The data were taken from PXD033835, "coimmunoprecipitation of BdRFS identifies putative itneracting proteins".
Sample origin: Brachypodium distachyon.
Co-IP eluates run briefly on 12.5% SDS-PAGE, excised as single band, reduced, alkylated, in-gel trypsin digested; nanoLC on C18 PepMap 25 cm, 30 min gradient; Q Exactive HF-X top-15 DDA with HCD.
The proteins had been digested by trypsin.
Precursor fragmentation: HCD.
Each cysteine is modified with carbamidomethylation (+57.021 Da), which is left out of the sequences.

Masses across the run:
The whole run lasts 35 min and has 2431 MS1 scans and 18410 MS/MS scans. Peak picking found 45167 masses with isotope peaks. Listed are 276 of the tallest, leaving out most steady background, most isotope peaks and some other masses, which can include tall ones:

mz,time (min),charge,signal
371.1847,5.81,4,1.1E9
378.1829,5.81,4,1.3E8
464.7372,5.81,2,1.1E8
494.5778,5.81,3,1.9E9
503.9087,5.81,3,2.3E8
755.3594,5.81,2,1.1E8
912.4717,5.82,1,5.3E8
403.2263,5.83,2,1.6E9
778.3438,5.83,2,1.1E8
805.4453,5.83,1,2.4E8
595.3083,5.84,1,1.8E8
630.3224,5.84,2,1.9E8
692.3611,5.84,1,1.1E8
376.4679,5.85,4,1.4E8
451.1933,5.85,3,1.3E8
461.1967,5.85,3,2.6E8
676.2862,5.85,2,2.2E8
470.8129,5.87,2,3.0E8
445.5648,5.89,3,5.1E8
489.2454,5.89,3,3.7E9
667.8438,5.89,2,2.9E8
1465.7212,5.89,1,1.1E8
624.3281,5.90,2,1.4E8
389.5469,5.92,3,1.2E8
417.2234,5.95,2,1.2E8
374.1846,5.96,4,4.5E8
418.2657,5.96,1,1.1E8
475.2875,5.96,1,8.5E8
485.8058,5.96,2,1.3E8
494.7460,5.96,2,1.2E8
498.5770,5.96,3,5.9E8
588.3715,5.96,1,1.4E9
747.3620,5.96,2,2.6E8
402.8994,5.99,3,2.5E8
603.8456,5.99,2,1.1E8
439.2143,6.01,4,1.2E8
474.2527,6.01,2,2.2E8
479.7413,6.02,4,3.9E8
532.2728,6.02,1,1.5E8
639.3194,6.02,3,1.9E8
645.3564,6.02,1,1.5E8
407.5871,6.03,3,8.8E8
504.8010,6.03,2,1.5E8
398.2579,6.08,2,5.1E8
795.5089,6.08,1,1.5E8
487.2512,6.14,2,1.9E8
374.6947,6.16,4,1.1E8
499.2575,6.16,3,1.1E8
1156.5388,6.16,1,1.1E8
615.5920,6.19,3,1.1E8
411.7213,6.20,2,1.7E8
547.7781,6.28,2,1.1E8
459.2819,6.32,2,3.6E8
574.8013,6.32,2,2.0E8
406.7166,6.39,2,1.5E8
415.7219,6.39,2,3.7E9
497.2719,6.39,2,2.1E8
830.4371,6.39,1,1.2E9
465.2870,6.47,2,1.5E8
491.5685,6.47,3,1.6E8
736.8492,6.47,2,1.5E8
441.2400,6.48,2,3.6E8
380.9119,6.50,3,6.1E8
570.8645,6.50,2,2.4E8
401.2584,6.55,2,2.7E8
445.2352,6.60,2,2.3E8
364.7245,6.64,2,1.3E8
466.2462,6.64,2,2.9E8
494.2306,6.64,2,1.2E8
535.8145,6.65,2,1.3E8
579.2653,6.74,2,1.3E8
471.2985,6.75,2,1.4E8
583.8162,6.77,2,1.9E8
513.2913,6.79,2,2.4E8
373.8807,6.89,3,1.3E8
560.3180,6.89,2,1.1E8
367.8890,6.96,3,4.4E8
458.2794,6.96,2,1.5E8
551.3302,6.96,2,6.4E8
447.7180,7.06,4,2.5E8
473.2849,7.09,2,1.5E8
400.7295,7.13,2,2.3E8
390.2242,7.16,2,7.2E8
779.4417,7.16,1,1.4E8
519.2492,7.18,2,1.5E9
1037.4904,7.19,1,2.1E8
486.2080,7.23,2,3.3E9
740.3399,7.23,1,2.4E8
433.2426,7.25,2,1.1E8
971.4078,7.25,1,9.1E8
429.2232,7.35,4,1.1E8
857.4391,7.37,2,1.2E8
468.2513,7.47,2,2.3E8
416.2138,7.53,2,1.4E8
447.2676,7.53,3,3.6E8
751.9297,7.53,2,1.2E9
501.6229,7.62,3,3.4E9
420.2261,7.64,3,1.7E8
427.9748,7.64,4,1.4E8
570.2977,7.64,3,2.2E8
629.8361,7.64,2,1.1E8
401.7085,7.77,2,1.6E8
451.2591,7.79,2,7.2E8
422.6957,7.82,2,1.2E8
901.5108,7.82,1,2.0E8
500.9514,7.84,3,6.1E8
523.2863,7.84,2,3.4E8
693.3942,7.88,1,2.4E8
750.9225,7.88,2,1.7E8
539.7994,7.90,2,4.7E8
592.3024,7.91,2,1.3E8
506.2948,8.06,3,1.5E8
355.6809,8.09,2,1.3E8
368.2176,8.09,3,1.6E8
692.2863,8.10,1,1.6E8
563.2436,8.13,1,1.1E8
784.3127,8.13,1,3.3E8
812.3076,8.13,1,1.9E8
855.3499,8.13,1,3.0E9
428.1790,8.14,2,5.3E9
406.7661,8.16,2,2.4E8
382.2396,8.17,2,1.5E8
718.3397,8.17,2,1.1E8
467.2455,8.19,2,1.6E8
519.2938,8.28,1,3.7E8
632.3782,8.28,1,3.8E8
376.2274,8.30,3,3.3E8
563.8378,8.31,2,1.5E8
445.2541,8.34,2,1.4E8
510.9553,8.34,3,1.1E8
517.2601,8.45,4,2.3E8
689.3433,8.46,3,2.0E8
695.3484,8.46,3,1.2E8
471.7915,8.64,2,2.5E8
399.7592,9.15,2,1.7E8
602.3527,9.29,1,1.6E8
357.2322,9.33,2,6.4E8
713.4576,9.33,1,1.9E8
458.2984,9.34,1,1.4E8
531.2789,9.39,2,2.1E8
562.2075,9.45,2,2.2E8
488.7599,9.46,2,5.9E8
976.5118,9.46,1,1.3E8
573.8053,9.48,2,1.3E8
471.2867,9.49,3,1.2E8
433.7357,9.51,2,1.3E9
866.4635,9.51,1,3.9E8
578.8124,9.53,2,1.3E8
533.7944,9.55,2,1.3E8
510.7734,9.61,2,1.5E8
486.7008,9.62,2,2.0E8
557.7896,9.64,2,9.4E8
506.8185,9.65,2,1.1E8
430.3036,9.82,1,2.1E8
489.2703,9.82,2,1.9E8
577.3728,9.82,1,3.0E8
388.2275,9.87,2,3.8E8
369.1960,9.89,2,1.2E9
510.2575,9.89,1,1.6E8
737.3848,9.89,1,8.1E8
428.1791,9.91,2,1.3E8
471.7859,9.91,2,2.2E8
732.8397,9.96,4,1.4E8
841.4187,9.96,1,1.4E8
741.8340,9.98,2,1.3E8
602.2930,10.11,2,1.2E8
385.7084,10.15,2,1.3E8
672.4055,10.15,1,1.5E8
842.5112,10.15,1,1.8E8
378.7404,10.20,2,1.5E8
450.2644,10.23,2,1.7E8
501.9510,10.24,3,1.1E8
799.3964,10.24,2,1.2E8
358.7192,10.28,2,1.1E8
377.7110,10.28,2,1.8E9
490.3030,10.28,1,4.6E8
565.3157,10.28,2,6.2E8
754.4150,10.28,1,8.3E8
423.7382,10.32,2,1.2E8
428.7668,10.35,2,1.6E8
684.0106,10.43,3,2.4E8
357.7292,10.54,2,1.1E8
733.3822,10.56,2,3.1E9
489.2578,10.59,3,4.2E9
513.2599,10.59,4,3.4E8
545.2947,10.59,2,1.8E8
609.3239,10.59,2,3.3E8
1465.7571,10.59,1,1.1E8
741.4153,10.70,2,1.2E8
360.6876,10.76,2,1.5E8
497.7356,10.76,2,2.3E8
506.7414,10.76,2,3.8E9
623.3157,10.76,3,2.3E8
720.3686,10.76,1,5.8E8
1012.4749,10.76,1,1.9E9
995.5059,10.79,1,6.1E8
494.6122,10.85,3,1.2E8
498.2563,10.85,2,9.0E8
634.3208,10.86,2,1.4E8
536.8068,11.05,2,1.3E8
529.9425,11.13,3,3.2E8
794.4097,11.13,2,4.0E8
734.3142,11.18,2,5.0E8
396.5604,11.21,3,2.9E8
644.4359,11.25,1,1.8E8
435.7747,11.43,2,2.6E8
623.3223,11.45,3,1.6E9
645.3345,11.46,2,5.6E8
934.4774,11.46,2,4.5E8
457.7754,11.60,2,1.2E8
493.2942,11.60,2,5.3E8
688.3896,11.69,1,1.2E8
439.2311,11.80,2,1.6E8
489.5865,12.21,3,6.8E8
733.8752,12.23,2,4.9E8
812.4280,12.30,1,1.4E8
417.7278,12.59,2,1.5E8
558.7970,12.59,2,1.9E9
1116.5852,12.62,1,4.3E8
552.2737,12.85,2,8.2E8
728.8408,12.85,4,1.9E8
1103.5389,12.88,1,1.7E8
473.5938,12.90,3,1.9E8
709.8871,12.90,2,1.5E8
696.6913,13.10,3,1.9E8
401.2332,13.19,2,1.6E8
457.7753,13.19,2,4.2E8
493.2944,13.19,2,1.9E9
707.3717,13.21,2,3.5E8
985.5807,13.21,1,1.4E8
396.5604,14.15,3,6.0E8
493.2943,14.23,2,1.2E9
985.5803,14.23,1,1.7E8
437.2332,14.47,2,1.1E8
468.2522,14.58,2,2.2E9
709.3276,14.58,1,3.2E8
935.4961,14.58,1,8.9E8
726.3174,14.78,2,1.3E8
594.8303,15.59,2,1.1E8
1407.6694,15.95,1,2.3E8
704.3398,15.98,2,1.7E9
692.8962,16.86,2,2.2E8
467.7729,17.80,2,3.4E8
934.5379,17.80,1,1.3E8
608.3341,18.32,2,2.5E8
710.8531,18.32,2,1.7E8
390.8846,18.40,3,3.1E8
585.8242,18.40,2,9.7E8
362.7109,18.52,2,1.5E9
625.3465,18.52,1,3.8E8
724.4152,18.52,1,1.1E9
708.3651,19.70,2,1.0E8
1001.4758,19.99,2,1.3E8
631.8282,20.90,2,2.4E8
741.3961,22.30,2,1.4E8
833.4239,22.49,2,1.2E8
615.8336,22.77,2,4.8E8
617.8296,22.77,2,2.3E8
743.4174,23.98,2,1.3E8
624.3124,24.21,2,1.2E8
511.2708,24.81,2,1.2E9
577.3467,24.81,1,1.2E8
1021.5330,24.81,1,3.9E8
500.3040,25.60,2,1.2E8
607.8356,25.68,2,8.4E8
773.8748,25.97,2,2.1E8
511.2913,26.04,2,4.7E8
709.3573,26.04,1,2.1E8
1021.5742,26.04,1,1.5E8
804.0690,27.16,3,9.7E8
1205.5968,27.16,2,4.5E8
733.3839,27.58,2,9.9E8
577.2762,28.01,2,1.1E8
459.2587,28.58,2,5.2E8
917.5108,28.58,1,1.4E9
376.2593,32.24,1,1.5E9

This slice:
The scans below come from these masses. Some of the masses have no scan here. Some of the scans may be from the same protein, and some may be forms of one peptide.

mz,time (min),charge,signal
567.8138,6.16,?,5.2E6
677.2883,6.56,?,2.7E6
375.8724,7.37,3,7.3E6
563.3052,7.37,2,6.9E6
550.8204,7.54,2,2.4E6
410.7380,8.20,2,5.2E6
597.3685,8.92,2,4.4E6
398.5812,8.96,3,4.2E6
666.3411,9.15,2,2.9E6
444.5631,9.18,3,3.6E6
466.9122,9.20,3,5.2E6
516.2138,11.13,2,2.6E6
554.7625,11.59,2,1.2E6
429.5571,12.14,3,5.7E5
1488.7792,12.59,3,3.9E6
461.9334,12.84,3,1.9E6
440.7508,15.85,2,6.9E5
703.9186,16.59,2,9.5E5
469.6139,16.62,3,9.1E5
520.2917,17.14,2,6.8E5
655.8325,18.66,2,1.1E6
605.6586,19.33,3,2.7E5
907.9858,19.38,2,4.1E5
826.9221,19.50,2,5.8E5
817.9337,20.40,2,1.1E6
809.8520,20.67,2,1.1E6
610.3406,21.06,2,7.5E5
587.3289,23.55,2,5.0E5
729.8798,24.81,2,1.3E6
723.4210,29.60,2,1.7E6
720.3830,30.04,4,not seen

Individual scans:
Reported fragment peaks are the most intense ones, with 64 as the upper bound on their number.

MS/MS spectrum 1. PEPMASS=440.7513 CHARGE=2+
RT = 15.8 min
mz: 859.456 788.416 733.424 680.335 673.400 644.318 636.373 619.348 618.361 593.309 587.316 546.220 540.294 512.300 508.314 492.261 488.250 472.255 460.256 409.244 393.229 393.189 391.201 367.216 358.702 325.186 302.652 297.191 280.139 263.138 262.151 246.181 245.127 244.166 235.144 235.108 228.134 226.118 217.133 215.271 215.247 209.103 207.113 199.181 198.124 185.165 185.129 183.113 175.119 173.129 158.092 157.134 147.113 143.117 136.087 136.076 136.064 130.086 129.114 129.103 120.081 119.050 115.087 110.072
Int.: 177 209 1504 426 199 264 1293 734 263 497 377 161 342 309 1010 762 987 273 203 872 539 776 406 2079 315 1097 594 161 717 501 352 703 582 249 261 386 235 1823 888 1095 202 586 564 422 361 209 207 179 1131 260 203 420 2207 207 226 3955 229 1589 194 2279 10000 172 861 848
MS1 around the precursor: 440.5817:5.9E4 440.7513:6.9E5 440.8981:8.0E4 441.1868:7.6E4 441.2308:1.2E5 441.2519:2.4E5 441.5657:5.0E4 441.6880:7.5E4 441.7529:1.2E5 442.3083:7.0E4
First choice: FPQVYVK [99%]
Annotated peaks: 120.081 -> imm(F), 129.103 -> y1-18, 130.086 -> y1-17, 136.076 -> imm(Y), 147.113 -> y1, 198.124 -> PQ-28 internal, 217.133 -> a2, 226.118 -> PQ internal, 228.134 -> QV internal, 235.144 -> VY-28 internal, 245.127 -> b2, 246.181 -> y2, 263.138 -> VY internal, 325.186 -> PQV internal, 358.702 -> y6-17(2+), 367.216 -> y6(2+), 391.201 -> QVY internal, 409.244 -> y3, 472.255 -> b4, 488.250 -> PQVY internal, 508.314 -> y4, 587.316 -> PQVYV internal, 619.348 -> y5-17, 636.373 -> y5, 733.424 -> y6

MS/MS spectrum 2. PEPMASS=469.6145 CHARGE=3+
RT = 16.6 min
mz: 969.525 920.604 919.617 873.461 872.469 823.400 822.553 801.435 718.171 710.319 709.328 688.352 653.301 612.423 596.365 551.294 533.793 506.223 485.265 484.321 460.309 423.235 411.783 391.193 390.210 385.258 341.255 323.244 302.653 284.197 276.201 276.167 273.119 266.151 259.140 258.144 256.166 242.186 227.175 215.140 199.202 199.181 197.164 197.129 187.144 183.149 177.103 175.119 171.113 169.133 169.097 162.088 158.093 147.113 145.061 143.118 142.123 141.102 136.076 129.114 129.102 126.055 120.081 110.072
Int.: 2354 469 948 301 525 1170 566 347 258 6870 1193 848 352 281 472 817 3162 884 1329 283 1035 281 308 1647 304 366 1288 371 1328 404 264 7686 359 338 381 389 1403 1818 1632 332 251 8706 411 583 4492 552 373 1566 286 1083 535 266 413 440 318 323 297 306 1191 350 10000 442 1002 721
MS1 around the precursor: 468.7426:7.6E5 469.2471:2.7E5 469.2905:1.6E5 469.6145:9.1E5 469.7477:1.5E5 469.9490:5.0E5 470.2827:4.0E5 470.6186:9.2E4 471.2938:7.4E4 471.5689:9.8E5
First choice: LKVPPALHQFTR [99%]
Annotated peaks: 110.072 -> imm(H), 120.081 -> imm(F), 129.114 -> imm(R), 158.093 -> y1-17, 175.119 -> y1, 242.186 -> b2, 259.140 -> y2-17, 266.151 -> PPA internal, 276.167 -> y2, 323.244 -> b3-18, 341.255 -> b3, 423.235 -> y3, 485.265 -> y8(2+), 533.793 -> y9(2+), 551.294 -> y4, 688.352 -> y5, 801.435 -> y6, 872.469 -> y7, 969.525 -> y8

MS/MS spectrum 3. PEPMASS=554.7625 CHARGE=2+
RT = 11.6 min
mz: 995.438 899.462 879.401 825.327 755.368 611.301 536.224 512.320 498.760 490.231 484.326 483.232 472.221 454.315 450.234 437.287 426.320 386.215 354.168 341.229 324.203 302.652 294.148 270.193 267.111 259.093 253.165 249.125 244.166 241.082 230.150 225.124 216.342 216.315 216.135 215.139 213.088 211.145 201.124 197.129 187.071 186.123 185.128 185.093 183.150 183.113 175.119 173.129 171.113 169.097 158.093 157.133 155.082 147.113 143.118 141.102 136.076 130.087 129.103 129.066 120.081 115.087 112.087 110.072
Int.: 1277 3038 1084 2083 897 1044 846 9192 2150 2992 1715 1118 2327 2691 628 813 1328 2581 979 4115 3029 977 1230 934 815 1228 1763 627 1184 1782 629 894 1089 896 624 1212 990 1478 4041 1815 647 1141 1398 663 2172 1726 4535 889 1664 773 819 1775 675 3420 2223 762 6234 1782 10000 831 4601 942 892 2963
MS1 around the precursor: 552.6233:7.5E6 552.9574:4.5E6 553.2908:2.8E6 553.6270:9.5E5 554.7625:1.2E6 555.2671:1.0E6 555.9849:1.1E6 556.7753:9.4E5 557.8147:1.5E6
First choice: LGLSEDEMSK [90%]
Annotated peaks: 129.103 -> y1-18, 130.087 -> y1-17, 143.118 -> a2, 147.113 -> y1, 171.113 -> b2, 216.135 -> y2-18, 825.327 -> y7, 995.438 -> y9

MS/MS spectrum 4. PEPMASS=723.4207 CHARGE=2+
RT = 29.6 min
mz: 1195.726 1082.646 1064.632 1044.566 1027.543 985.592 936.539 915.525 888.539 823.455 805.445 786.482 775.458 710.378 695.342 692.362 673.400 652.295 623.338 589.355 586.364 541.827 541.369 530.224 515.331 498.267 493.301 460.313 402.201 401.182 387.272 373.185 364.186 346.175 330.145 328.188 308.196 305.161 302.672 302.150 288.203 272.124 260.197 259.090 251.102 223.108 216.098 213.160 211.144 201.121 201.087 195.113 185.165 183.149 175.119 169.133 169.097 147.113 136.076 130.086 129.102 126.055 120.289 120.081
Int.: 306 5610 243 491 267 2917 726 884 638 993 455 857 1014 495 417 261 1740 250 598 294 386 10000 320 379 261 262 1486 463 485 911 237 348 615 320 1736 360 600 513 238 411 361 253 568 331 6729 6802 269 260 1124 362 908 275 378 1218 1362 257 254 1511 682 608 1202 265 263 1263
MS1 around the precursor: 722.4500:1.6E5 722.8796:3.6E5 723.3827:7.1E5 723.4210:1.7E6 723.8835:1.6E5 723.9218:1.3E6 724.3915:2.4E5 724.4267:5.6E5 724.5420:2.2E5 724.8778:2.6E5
First choice: no peptide assigned

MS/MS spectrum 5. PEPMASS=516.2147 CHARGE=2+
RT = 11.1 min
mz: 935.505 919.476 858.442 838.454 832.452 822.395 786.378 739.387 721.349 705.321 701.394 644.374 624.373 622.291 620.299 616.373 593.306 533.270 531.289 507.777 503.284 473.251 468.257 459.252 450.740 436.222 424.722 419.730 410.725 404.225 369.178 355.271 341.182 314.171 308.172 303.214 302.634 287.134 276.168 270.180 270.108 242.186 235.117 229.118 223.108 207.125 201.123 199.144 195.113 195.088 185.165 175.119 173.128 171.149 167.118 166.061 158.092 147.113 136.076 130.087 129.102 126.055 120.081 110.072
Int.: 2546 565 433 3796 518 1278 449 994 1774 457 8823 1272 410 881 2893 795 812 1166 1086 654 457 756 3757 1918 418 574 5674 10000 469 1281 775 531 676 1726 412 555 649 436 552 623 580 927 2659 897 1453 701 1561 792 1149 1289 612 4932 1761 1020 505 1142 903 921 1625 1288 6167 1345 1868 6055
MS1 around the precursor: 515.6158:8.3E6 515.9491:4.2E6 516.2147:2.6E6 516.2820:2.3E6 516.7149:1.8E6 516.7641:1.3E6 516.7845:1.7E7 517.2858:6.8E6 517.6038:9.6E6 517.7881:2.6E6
First choice: DFM(+15.99)ADMSAK [90%]
Annotated peaks: 120.081 -> imm(F), 129.102 -> y1-18, 130.087 -> y1-17, 147.113 -> y1, 201.123 -> y2-17, 436.222 -> y4, 622.291 -> y6, 705.321 -> y7-64

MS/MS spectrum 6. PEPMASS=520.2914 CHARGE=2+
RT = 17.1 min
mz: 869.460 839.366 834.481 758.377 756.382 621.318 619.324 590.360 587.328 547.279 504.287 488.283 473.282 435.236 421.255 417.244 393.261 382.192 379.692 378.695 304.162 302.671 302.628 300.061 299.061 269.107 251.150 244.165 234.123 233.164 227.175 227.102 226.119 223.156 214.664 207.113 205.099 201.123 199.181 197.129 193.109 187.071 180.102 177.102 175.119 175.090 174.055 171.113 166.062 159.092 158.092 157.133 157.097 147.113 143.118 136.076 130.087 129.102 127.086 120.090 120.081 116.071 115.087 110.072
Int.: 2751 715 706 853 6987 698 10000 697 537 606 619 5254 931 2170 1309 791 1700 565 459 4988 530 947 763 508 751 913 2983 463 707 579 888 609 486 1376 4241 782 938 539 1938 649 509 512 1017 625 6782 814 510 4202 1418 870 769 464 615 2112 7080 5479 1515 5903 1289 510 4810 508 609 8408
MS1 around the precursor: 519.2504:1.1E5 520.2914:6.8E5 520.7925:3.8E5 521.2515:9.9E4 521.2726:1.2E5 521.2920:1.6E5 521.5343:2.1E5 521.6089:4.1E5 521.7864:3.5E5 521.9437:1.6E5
First choice: GILHMALER [99%]
Annotated peaks: 110.072 -> imm(H), 143.118 -> a2, 158.092 -> y1-17, 171.113 -> b2, 175.119 -> y1, 199.181 -> IL-28 internal, 223.156 -> LH-28 internal, 227.175 -> IL internal, 251.150 -> LH internal, 269.107 -> HM internal, 304.162 -> y2, 378.695 -> y6(2+), 382.192 -> LHM internal, 393.261 -> a4, 417.244 -> y3, 421.255 -> b4, 435.236 -> y7(2+), 488.283 -> y4, 619.324 -> y5, 756.382 -> y6, 869.460 -> y7

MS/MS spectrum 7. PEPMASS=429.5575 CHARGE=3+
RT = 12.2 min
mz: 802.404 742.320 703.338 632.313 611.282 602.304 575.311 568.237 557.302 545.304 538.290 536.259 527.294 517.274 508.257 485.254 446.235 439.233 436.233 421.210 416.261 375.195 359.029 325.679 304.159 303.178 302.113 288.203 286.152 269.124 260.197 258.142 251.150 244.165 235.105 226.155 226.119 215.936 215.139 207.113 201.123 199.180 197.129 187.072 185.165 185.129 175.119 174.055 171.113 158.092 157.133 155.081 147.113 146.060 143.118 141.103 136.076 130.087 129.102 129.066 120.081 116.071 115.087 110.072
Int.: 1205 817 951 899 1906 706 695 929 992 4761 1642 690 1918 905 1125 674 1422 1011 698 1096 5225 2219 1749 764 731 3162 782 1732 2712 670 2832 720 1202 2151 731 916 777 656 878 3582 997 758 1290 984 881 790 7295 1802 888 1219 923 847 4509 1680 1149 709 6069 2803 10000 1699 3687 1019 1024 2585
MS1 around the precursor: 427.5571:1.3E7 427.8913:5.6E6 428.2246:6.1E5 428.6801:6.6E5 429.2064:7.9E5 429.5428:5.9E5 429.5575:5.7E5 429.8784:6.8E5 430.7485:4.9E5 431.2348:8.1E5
First choice: SFIHVADAAAER [99%]
Annotated peaks: 110.072 -> imm(H), 120.081 -> imm(F), 158.092 -> y1-17, 175.119 -> y1, 207.113 -> a2, 235.105 -> b2, 286.152 -> y2-18, 304.159 -> y2, 375.195 -> y3, 421.210 -> b8(2+), 446.235 -> y4, 485.254 -> b4, 517.274 -> y5, 703.338 -> y7, 802.404 -> y8

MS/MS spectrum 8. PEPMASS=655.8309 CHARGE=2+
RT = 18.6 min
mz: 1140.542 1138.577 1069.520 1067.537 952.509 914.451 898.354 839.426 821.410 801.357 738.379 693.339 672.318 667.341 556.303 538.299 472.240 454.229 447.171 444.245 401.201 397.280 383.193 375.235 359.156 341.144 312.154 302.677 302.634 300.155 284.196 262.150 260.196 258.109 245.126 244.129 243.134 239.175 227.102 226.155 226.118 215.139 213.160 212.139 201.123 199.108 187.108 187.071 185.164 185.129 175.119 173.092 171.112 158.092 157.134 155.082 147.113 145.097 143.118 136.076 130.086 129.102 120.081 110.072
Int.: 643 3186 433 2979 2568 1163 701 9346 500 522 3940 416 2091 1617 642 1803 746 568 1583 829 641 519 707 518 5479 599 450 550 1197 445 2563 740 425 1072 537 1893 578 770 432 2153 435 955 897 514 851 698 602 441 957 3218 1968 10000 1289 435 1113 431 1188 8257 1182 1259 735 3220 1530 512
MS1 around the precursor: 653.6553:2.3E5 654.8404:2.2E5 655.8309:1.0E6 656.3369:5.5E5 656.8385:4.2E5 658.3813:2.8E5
First choice: TAADITAEYLSR [99%]
Annotated peaks: 136.076 -> imm(Y), 145.097 -> a2, 155.082 -> b2-18, 158.092 -> y1-17, 173.092 -> b2, 175.119 -> y1, 187.071 -> AD internal, 201.123 -> LS internal, 215.139 -> IT internal, 226.118 -> b3-18, 244.129 -> b3, 245.126 -> y2-17, 258.109 -> AAD internal, 262.150 -> y2, 300.155 -> ADI internal, 341.144 -> b4-18, 359.156 -> b4, 375.235 -> y3, 401.201 -> ADIT internal, 444.245 -> a5, 454.229 -> b5-18, 472.240 -> b5, 538.299 -> y4, 667.341 -> y5, 738.379 -> y6, 821.410 -> y7-18, 839.426 -> y7, 952.509 -> y8, 1067.537 -> y9, 1138.577 -> y10
Likely interfering peptide: IAVILEPKPDES (2+), giving 185.129 -> b2, 284.196 -> b3, 397.280 -> b4, 447.171 -> y4, 672.318 -> y6, 801.357 -> y7, 914.451 -> y8

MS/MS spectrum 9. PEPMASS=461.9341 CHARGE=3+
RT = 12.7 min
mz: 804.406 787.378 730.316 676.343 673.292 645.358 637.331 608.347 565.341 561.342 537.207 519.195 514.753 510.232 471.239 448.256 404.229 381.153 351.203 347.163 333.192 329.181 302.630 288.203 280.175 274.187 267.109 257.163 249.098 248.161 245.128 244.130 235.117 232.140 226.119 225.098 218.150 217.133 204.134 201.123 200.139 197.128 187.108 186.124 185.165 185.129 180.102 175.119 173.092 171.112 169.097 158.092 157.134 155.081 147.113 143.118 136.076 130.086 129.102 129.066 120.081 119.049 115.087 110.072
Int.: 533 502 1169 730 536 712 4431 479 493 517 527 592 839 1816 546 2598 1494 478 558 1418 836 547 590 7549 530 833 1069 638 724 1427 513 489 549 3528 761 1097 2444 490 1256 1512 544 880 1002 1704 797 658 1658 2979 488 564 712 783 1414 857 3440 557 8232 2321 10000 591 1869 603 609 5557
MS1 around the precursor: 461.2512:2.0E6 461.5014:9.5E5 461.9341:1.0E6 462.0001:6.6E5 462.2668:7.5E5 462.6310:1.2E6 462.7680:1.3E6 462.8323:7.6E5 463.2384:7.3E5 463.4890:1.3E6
First choice: no peptide assigned

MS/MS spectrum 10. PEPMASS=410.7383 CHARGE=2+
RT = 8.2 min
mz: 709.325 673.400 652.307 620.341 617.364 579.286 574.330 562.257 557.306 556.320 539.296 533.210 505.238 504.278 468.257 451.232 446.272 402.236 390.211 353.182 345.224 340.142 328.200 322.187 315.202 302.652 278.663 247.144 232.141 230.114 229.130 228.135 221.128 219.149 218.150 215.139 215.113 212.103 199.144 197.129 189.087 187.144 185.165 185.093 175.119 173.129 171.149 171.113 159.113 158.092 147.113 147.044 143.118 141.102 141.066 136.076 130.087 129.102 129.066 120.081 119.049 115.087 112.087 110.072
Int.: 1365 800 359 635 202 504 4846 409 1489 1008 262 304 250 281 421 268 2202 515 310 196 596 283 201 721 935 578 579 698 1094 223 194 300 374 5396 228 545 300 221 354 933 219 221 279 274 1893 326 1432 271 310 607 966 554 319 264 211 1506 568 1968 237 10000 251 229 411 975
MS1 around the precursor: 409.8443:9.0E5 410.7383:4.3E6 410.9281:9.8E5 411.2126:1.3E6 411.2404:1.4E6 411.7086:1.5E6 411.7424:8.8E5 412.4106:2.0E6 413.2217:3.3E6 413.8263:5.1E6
First choice: FVQTLGR [99%]
Annotated peaks: 112.087 -> imm(R-17), 120.081 -> imm(F), 143.118 -> LG-28 internal, 158.092 -> y1-17, 171.113 -> LG internal, 175.119 -> y1, 187.144 -> TL-28 internal, 197.129 -> TL-18 internal, 212.103 -> QT-18 internal, 215.113 -> y2-17, 215.139 -> TL internal, 219.149 -> a2, 228.135 -> VQ internal, 230.114 -> QT internal, 232.141 -> y2, 247.144 -> b2, 278.663 -> y5-18(2+), 328.200 -> y3-17, 345.224 -> y3, 446.272 -> y4, 556.320 -> y5-18, 557.306 -> y5-17, 574.330 -> y5, 673.400 -> y6

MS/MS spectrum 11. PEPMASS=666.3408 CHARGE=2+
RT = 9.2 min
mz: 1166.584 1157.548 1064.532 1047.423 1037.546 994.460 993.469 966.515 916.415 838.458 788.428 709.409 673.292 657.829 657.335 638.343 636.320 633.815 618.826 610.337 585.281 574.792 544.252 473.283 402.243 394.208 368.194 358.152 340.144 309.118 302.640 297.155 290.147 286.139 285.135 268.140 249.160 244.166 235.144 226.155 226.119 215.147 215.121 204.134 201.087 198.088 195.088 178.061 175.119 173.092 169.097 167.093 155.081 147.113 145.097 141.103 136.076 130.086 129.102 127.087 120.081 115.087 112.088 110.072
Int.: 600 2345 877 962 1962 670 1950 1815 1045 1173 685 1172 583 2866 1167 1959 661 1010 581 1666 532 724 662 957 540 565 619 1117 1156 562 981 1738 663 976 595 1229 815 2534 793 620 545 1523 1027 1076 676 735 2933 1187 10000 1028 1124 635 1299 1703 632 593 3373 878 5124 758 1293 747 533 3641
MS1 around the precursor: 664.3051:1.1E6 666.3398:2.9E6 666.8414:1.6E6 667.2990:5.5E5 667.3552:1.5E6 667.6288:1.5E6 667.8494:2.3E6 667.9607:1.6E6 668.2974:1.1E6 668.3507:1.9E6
First choice: (-17.03)-QRFEEQLKDR [98%]
Annotated peaks: 112.088 -> imm(R-17), 120.081 -> imm(F), 175.119 -> y1, 268.140 -> b2, 290.147 -> y2, 544.252 -> b4, 657.335 -> precursor-18(2+), 657.829 -> precursor-17(2+), 673.292 -> b5, 788.428 -> y6, 1064.532 -> y8, 1157.548 -> b9

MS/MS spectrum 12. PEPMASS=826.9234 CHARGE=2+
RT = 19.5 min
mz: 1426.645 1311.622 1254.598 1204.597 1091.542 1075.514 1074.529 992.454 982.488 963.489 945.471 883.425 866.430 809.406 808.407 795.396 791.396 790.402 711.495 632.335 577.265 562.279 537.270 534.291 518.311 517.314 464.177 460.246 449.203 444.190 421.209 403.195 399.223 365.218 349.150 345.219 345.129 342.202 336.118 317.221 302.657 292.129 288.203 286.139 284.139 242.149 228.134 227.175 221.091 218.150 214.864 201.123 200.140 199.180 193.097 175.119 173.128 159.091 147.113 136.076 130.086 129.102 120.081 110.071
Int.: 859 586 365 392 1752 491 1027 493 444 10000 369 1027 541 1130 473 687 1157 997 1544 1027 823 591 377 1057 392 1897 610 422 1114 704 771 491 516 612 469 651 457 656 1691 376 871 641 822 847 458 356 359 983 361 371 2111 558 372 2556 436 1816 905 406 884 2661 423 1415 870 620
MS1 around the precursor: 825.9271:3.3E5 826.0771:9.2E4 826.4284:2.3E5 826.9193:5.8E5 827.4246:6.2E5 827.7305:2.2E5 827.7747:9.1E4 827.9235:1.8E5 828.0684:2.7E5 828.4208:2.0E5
First choice: ILDGYQPAYDATAVR [99%]
Annotated peaks: 136.076 -> imm(Y), 175.119 -> y1, 193.097 -> GY-28 internal, 199.180 -> a2, 221.091 -> GY internal, 227.175 -> b2, 286.139 -> LDG internal, 292.129 -> YQ internal, 336.118 -> DGY internal, 342.202 -> b3, 345.219 -> y3, 349.150 -> GYQ internal, 399.223 -> b4, 449.203 -> LDGY internal, 464.177 -> DGYQ internal, 517.314 -> y5, 534.291 -> a5, 537.270 -> y10-18(2+), 562.279 -> b5, 632.335 -> y6, 795.396 -> y7, 866.430 -> y8, 945.471 -> y9-18, 963.489 -> y9, 1074.529 -> y10-17, 1091.542 -> y10, 1254.598 -> y11, 1311.622 -> y12, 1426.645 -> y13

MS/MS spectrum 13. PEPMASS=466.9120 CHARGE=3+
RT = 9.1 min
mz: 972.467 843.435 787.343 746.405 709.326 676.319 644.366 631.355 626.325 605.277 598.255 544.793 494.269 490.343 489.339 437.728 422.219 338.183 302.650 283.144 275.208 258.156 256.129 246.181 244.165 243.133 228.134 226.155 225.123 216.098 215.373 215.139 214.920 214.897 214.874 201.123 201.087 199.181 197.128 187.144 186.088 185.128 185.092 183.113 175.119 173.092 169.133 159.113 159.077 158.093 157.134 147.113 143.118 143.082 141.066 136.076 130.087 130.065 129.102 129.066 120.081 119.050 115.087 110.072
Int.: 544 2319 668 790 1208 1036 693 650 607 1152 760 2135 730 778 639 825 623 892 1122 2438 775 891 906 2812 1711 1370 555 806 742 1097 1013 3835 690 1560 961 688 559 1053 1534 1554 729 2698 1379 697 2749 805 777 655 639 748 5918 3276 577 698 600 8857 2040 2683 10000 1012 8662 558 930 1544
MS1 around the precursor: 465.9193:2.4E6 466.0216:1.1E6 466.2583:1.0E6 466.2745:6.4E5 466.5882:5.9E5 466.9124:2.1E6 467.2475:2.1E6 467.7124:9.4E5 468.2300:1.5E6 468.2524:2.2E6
First choice: ALEIEPDNRDVK [99%]
Annotated peaks: 129.102 -> y1-18, 130.087 -> y1-17, 147.113 -> y1, 157.134 -> a2, 185.128 -> b2, 246.181 -> y2, 422.219 -> y7(2+), 631.355 -> y5, 843.435 -> y7, 972.467 -> y8

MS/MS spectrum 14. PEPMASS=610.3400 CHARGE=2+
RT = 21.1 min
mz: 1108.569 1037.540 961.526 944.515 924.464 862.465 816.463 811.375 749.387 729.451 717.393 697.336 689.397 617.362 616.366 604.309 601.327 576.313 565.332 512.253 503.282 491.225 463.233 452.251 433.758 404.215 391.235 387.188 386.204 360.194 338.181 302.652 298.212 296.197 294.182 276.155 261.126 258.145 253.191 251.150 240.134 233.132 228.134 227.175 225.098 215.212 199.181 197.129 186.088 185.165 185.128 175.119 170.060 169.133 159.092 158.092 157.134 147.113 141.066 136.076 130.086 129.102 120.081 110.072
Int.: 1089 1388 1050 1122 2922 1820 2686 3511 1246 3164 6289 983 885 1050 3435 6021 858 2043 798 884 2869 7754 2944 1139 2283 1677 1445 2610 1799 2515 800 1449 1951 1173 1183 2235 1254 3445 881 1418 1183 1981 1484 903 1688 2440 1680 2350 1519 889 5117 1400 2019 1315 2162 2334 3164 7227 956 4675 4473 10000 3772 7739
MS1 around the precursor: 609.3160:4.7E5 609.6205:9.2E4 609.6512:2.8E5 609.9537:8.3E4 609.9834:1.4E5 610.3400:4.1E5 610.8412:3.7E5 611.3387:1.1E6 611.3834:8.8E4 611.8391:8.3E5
First choice: (-17.03)-QLEHLIVQEK [99%]
Annotated peaks: 110.072 -> imm(H), 129.102 -> y1-18, 130.086 -> y1-17, 147.113 -> y1, 197.129 -> a2, 199.181 -> LI-28 internal, 227.175 -> LI internal, 228.134 -> VQ internal, 251.150 -> HL internal, 258.145 -> y2-18, 276.155 -> y2, 386.204 -> y3-18, 387.188 -> y3-17, 404.215 -> y3, 433.758 -> y7(2+), 463.233 -> a4, 491.225 -> b4, 503.282 -> y4, 576.313 -> a5, 601.327 -> precursor-18(2+), 604.309 -> b5, 616.366 -> y5, 689.397 -> a6, 717.393 -> b6, 729.451 -> y6, 816.463 -> b7, 944.515 -> b8

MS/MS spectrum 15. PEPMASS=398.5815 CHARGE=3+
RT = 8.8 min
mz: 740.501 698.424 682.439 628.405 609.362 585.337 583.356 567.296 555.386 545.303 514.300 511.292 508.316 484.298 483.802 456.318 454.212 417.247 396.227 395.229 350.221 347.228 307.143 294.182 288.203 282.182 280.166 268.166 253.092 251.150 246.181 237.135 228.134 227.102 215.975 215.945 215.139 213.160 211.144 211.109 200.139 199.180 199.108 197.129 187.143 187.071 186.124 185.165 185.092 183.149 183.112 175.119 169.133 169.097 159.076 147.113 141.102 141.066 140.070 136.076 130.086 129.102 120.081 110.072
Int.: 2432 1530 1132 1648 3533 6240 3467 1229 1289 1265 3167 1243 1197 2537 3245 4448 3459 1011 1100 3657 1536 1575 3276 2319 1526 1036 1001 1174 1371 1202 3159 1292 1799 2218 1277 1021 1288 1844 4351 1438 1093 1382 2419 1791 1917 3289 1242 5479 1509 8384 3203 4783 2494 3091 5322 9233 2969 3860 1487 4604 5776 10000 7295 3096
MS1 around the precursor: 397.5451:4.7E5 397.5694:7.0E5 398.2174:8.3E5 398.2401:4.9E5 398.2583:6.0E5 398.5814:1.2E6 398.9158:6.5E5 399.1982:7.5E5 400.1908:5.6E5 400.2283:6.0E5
First choice: INPEGKVPIVK [99%]
Annotated peaks: 129.102 -> y1-18, 130.086 -> y1-17, 147.113 -> y1, 200.139 -> a2, 211.109 -> b2-17, 228.134 -> b2, 246.181 -> y2, 456.318 -> y4, 483.802 -> y9(2+), 555.386 -> y5, 740.501 -> y7

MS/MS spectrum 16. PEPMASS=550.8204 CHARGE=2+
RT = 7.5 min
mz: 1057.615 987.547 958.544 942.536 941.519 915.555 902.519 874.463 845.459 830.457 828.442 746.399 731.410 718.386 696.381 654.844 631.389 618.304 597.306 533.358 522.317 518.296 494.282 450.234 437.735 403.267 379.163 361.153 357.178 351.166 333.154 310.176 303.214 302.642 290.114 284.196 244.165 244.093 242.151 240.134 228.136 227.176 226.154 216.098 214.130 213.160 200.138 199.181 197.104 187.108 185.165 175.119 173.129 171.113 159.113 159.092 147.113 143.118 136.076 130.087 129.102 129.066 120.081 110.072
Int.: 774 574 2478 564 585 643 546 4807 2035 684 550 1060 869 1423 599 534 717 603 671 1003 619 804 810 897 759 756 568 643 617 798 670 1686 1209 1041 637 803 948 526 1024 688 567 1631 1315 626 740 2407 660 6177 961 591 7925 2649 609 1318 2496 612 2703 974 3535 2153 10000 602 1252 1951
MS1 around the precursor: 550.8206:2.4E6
First choice: LLGADIDQKK [99%]
Annotated peaks: 129.102 -> y1-18, 130.087 -> y1-17, 147.113 -> y1, 199.181 -> a2, 227.176 -> b2, 242.151 -> LGA internal, 244.093 -> GAD internal, 284.196 -> b3, 357.178 -> IDQ internal, 403.267 -> y3, 437.735 -> y8(2+), 494.282 -> y9(2+), 518.296 -> y4, 631.389 -> y5, 746.399 -> y6, 874.463 -> y8, 987.547 -> y9

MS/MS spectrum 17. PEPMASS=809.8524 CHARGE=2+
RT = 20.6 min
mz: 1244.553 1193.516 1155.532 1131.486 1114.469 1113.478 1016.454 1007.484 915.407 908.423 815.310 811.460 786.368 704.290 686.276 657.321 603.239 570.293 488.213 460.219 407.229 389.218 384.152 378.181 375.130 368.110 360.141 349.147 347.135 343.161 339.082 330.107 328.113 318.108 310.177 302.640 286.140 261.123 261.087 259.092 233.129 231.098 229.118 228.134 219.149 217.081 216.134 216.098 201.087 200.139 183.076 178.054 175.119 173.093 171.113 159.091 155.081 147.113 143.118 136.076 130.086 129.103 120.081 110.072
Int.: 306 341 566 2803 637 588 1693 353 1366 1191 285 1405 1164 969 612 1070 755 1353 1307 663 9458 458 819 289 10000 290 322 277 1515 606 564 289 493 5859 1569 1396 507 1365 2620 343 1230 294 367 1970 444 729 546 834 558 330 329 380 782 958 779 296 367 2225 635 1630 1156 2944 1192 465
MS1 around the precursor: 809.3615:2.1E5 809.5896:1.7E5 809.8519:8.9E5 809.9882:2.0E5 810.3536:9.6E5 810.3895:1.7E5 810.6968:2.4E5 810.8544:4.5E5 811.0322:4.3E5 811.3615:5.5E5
First choice: YN(-17.03)GGLDTEESYPYK [70%]
Annotated peaks: 129.103 -> y1-18, 130.086 -> y1-17, 136.076 -> imm(Y), 143.118 -> GL-28 internal, 147.113 -> y1, 171.113 -> GL internal, 217.081 -> DT internal, 228.134 -> GGL internal, 229.118 -> LD internal, 231.098 -> TE internal, 233.129 -> YP-28 internal, 259.092 -> EE internal, 261.087 -> b2, 261.123 -> YP internal, 286.140 -> GLD internal, 310.177 -> y2, 318.108 -> b3, 343.161 -> GGLD internal, 347.135 -> a4, 360.141 -> TEE internal, 375.130 -> b4, 389.218 -> y3-18, 407.229 -> y3, 460.219 -> a5, 488.213 -> b5, 570.293 -> y4, 603.239 -> b6, 657.321 -> y5, 686.276 -> b7-18, 704.290 -> b7, 786.368 -> y6, 915.407 -> y7, 1016.454 -> y8, 1113.478 -> y9-18, 1114.469 -> y9-17, 1131.486 -> y9, 1244.553 -> y10

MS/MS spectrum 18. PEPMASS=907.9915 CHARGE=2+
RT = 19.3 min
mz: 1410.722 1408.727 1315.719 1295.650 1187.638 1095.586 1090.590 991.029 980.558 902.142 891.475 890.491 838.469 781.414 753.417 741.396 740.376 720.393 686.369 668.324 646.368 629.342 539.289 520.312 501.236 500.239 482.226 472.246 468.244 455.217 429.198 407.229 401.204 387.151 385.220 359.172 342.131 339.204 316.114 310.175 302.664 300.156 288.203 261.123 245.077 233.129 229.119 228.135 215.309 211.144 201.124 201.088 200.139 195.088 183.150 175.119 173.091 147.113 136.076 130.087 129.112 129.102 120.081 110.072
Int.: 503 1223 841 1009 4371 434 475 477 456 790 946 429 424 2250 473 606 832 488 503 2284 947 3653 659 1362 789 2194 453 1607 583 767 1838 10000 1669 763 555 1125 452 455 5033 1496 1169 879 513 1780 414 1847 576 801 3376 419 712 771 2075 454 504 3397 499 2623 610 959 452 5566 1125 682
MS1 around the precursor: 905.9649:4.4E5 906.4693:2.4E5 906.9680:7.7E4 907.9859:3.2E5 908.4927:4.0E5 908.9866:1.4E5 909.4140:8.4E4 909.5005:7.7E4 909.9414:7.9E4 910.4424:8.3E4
First choice: AEDLAKPLQEAEIPYK [90%]
Annotated peaks: 129.102 -> y1-18, 130.087 -> y1-17, 136.076 -> imm(Y), 147.113 -> y1, 173.091 -> a2, 183.150 -> PL-28 internal, 200.139 -> AK internal, 201.088 -> b2, 201.124 -> DL-28 internal, 211.144 -> PL internal, 229.119 -> DL internal, 233.129 -> PY-28 internal, 245.077 -> ED internal, 261.123 -> PY internal, 300.156 -> DLA internal, 310.175 -> y2, 316.114 -> b3, 339.204 -> PLQ internal, 401.204 -> a4, 407.229 -> y3, 429.198 -> b4, 468.244 -> PLQE internal, 482.226 -> b5-18, 500.239 -> b5, 520.312 -> y4, 539.289 -> b10-18(2+), 668.324 -> PLQEAE internal, 720.393 -> y6, 838.469 -> b8, 1090.590 -> y9, 1095.586 -> b10, 1187.638 -> y10, 1295.650 -> b12, 1315.719 -> y11, 1408.727 -> b13

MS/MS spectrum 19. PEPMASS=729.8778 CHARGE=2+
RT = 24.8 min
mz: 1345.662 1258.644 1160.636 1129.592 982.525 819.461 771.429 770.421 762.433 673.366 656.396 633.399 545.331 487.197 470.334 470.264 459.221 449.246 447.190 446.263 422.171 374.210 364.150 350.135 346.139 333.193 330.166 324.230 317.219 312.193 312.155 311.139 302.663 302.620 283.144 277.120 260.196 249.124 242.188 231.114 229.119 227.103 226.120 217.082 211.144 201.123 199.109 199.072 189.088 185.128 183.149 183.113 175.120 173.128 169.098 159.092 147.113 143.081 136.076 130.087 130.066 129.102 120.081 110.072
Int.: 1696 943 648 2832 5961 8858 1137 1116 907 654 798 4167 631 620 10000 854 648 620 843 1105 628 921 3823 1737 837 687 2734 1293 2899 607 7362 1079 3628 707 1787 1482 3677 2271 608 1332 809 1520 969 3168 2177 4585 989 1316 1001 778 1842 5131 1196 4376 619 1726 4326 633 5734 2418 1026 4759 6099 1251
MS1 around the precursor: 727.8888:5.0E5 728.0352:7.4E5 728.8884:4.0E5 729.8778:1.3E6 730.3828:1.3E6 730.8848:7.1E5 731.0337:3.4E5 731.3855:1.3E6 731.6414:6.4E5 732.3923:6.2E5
First choice: ISEFYGEYPILK [99%]
Annotated peaks: 120.081 -> imm(F), 129.102 -> y1-18, 130.087 -> y1-17, 136.076 -> imm(Y), 147.113 -> y1, 173.128 -> a2, 183.113 -> b2-18, 183.149 -> PI-28 internal, 189.088 -> SE-28 internal, 199.072 -> SE-18 internal, 201.123 -> b2, 211.144 -> PI internal, 217.082 -> SE internal, 242.188 -> y2-18, 249.124 -> EF-28 internal, 260.196 -> y2, 277.120 -> EF internal, 283.144 -> FY-28 internal, 311.139 -> FY internal, 312.155 -> b3-18, 324.230 -> PIL internal, 330.166 -> b3, 346.139 -> SEF-18 internal, 350.135 -> YGE internal, 364.150 -> SEF internal, 374.210 -> YPI internal, 447.190 -> GEYP internal, 459.221 -> b4-18, 470.334 -> y4, 633.399 -> y5, 762.433 -> y6, 819.461 -> y7, 982.525 -> y8, 1129.592 -> y9, 1258.644 -> y10, 1345.662 -> y11

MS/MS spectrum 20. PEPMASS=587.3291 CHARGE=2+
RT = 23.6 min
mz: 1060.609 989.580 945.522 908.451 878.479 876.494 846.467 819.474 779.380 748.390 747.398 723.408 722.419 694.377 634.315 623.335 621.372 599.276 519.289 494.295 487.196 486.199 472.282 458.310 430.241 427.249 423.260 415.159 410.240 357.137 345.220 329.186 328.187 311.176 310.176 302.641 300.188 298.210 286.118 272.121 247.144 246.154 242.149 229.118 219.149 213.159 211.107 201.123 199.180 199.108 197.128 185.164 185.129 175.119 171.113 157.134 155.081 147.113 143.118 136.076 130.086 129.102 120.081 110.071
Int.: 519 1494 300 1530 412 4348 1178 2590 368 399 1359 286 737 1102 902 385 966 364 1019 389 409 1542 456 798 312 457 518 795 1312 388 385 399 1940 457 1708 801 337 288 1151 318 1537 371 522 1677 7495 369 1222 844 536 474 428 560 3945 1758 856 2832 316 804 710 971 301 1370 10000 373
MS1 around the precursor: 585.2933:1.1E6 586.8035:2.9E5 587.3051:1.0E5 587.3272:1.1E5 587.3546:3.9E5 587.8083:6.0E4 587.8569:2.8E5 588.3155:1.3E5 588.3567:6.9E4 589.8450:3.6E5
First choice: (+42.01)-SVVVLDGSTVR [99%]
Annotated peaks: 175.119 -> y1, 201.123 -> a2, 211.107 -> b2-18, 229.118 -> b2, 300.188 -> a3, 310.176 -> b3-18, 328.187 -> b3, 519.289 -> y5, 634.315 -> y6, 694.377 -> b7-18, 747.398 -> y7, 846.467 -> y8
Likely interfering peptide: LALGPTYLVAR (2+), giving 185.129 -> b2, 246.154 -> y2, 298.210 -> b3, 458.310 -> y4, 621.372 -> y5, 722.419 -> y6, 819.474 -> y7, 876.494 -> y8, 989.580 -> y9, 1060.609 -> y10

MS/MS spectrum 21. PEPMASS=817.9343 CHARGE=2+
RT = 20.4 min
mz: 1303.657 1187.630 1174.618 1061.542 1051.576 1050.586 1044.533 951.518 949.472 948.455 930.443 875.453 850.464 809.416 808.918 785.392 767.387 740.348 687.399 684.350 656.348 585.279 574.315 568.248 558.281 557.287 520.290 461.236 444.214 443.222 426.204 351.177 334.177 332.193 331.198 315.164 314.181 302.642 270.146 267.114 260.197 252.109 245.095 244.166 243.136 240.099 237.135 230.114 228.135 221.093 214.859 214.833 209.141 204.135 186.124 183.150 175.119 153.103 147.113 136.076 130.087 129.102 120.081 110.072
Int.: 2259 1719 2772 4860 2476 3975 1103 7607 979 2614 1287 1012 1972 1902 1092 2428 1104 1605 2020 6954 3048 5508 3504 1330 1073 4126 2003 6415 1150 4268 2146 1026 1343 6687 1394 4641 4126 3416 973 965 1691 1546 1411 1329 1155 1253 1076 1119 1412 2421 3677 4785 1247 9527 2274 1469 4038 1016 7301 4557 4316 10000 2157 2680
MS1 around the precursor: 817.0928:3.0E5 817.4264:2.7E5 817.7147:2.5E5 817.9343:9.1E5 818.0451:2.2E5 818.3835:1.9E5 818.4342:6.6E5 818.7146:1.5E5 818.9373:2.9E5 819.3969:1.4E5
First choice: YGLNHVTYLIEQGK [99%]
Annotated peaks: 110.072 -> imm(H), 129.102 -> y1-18, 130.087 -> y1-17, 136.076 -> imm(Y), 147.113 -> y1, 186.124 -> y2-18, 204.135 -> y2, 209.141 -> HV-28 internal, 221.093 -> b2, 228.135 -> LN internal, 237.135 -> HV internal, 243.136 -> IE internal, 252.109 -> NH internal, 314.181 -> y3-18, 315.164 -> y3-17, 332.193 -> y3, 334.177 -> b3, 351.177 -> NHV internal, 443.222 -> y4-18, 444.214 -> y4-17, 461.236 -> y4, 557.287 -> y5-17, 568.248 -> b5-17, 574.315 -> y5, 585.279 -> b5, 656.348 -> a6, 684.350 -> b6, 687.399 -> y6, 767.387 -> b7-18, 785.392 -> b7, 808.918 -> precursor-18(2+), 809.416 -> precursor-17(2+), 850.464 -> y7, 930.443 -> b8-18, 948.455 -> b8, 951.518 -> y8, 1044.533 -> b9-17, 1050.586 -> y9, 1061.542 -> b9, 1174.618 -> b10, 1187.630 -> y10, 1303.657 -> b11

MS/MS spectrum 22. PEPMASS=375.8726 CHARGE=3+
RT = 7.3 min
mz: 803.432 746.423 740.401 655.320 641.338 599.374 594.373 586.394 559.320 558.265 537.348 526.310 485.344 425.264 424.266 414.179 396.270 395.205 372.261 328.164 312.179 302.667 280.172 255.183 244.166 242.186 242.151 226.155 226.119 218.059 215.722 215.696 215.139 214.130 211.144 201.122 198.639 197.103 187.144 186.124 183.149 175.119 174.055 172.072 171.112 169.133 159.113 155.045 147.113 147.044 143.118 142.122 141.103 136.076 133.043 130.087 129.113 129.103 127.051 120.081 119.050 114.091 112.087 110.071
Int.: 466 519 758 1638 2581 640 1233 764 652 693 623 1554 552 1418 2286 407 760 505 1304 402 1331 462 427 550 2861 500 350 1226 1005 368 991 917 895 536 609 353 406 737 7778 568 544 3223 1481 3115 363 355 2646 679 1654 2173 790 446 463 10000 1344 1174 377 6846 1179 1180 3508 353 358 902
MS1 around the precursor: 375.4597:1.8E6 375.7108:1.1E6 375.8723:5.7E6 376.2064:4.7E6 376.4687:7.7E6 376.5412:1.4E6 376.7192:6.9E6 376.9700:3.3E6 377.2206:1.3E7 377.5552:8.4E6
First choice: TLGNVDTLHR [99%]
Annotated peaks: 110.071 -> imm(H), 112.087 -> imm(R-17), 129.113 -> imm(R), 175.119 -> y1, 187.144 -> a2, 215.139 -> b2, 244.166 -> a3, 312.179 -> y2, 425.264 -> y3, 526.310 -> y4, 641.338 -> y5, 740.401 -> y6

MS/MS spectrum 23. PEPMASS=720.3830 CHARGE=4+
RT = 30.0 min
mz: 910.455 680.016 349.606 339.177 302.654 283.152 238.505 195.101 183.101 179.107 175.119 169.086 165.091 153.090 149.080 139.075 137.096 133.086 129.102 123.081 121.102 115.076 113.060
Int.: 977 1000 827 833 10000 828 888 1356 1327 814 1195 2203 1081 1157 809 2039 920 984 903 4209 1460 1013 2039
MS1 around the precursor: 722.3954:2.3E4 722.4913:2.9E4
First choice: unassigned

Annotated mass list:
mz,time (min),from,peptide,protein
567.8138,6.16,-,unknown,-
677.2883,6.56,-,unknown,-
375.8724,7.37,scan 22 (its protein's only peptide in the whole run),TLGNVDTLHR,4a-hydroxytetrahydrobiopterin dehydratase (A0A2K2DVU2) (rests on one peptide)
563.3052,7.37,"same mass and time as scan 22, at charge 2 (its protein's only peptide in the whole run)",TLGNVDTLHR,4a-hydroxytetrahydrobiopterin dehydratase (A0A2K2DVU2) (rests on one peptide)
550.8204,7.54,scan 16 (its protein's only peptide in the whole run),LLGADIDQKK,Calreticulin (I1GLA2) (rests on one peptide)
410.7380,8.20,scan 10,FVQTLGR,"Probable alanine--tRNA ligase, chloroplastic (I1GZC4)"
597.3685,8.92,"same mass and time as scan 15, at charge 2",INPEGKVPIVK,GST N-terminal domain-containing protein (I1GZH6)
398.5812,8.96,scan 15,INPEGKVPIVK,GST N-terminal domain-containing protein (I1GZH6)
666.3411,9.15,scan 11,(-17.03)-QRFEEQLKDR,Lysine--tRNA ligase (I1GQJ1)
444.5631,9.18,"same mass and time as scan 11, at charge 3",(-17.03)-QRFEEQLKDR,Lysine--tRNA ligase (I1GQJ1)
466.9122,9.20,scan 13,ALEIEPDNRDVK,peptidylprolyl isomerase (I1I8T2)
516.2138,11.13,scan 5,DFM(+15.99)ADMSAK,"4-hydroxy-7-methoxy-3-oxo-3,4-dihydro-2H-1,4-benzoxazin-2-yl glucosidebeta-D-glucosidase (A0A0Q3ICQ0)"
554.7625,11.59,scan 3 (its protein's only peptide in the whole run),LGLSEDEMSK,glutamate synthase (NADH) (I1HQF1) (rests on one peptide)
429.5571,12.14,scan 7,SFIHVADAAAER,"Glutamyl-tRNA(Gln) amidotransferase subunit A, chloroplastic/mitochondrial (I1J2G9)"
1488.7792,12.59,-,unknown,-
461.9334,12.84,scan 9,unknown,-
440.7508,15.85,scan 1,FPQVYVK,Amidohydrolase-related domain-containing protein (I1IX63)
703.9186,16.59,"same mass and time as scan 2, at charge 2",LKVPPALHQFTR,60S ribosomal protein L7a (I1J2V0)
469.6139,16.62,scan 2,LKVPPALHQFTR,60S ribosomal protein L7a (I1J2V0)
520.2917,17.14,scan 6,GILHMALER,alpha-amylase (I1HQX9)
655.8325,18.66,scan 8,TAADITAEYLSR,"Glutamyl-tRNA(Gln) amidotransferase subunit A, chloroplastic/mitochondrial (I1J2G9)"
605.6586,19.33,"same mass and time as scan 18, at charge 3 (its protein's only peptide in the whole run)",AEDLAKPLQEAEIPYK,UspA domain-containing protein (I1GTM0) (rests on one peptide)
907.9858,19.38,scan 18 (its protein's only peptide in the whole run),AEDLAKPLQEAEIPYK,UspA domain-containing protein (I1GTM0) (rests on one peptide)
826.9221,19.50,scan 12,ILDGYQPAYDATAVR,"Glutamyl-tRNA(Gln) amidotransferase subunit A, chloroplastic/mitochondrial (I1J2G9)"
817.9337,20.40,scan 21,YGLNHVTYLIEQGK,60S ribosomal protein L7a (I1J2V0)
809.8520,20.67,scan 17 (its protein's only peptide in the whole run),YN(-17.03)GGLDTEESYPYK (uncertain),"Uncharacterized protein (I1IQI0), if the peptide is right (rests on one peptide)"
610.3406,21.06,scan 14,(-17.03)-QLEHLIVQEK,Amidohydrolase-related domain-containing protein (I1IX63)
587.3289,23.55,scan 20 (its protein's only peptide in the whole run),(+42.01)-SVVVLDGSTVR,EF-hand domain-containing protein (I1HL31) (rests on one peptide)
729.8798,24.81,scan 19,ISEFYGEYPILK,alpha-amylase (I1HQX9)
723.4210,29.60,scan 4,unknown,-
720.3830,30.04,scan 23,unknown,-

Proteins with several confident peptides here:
- Scans 1 and 14: 2 peptides of Amidohydrolase-related domain-containing protein (LOC100842192, I1IX63). These scans cover residues 156-165 and 257-263 of its 351 residues.
- Scans 2 and 21: 2 peptides of 60S ribosomal protein L7a (LOC100845456, I1J2V0). These scans cover residues 67-78 and 130-143 of its 258 residues.
- Scans 6 and 19: 2 peptides of alpha-amylase (LOC100821502, I1HQX9). These scans cover residues 253-264 and 715-723 of its 868 residues.
- Scans 7, 8 and 12: 3 peptides of Glutamyl-tRNA(Gln) amidotransferase subunit A, chloroplastic/mitochondrial (LOC100823644, I1J2G9). These scans cover residues 62-73, 83-94 and 138-152 of its 542 residues.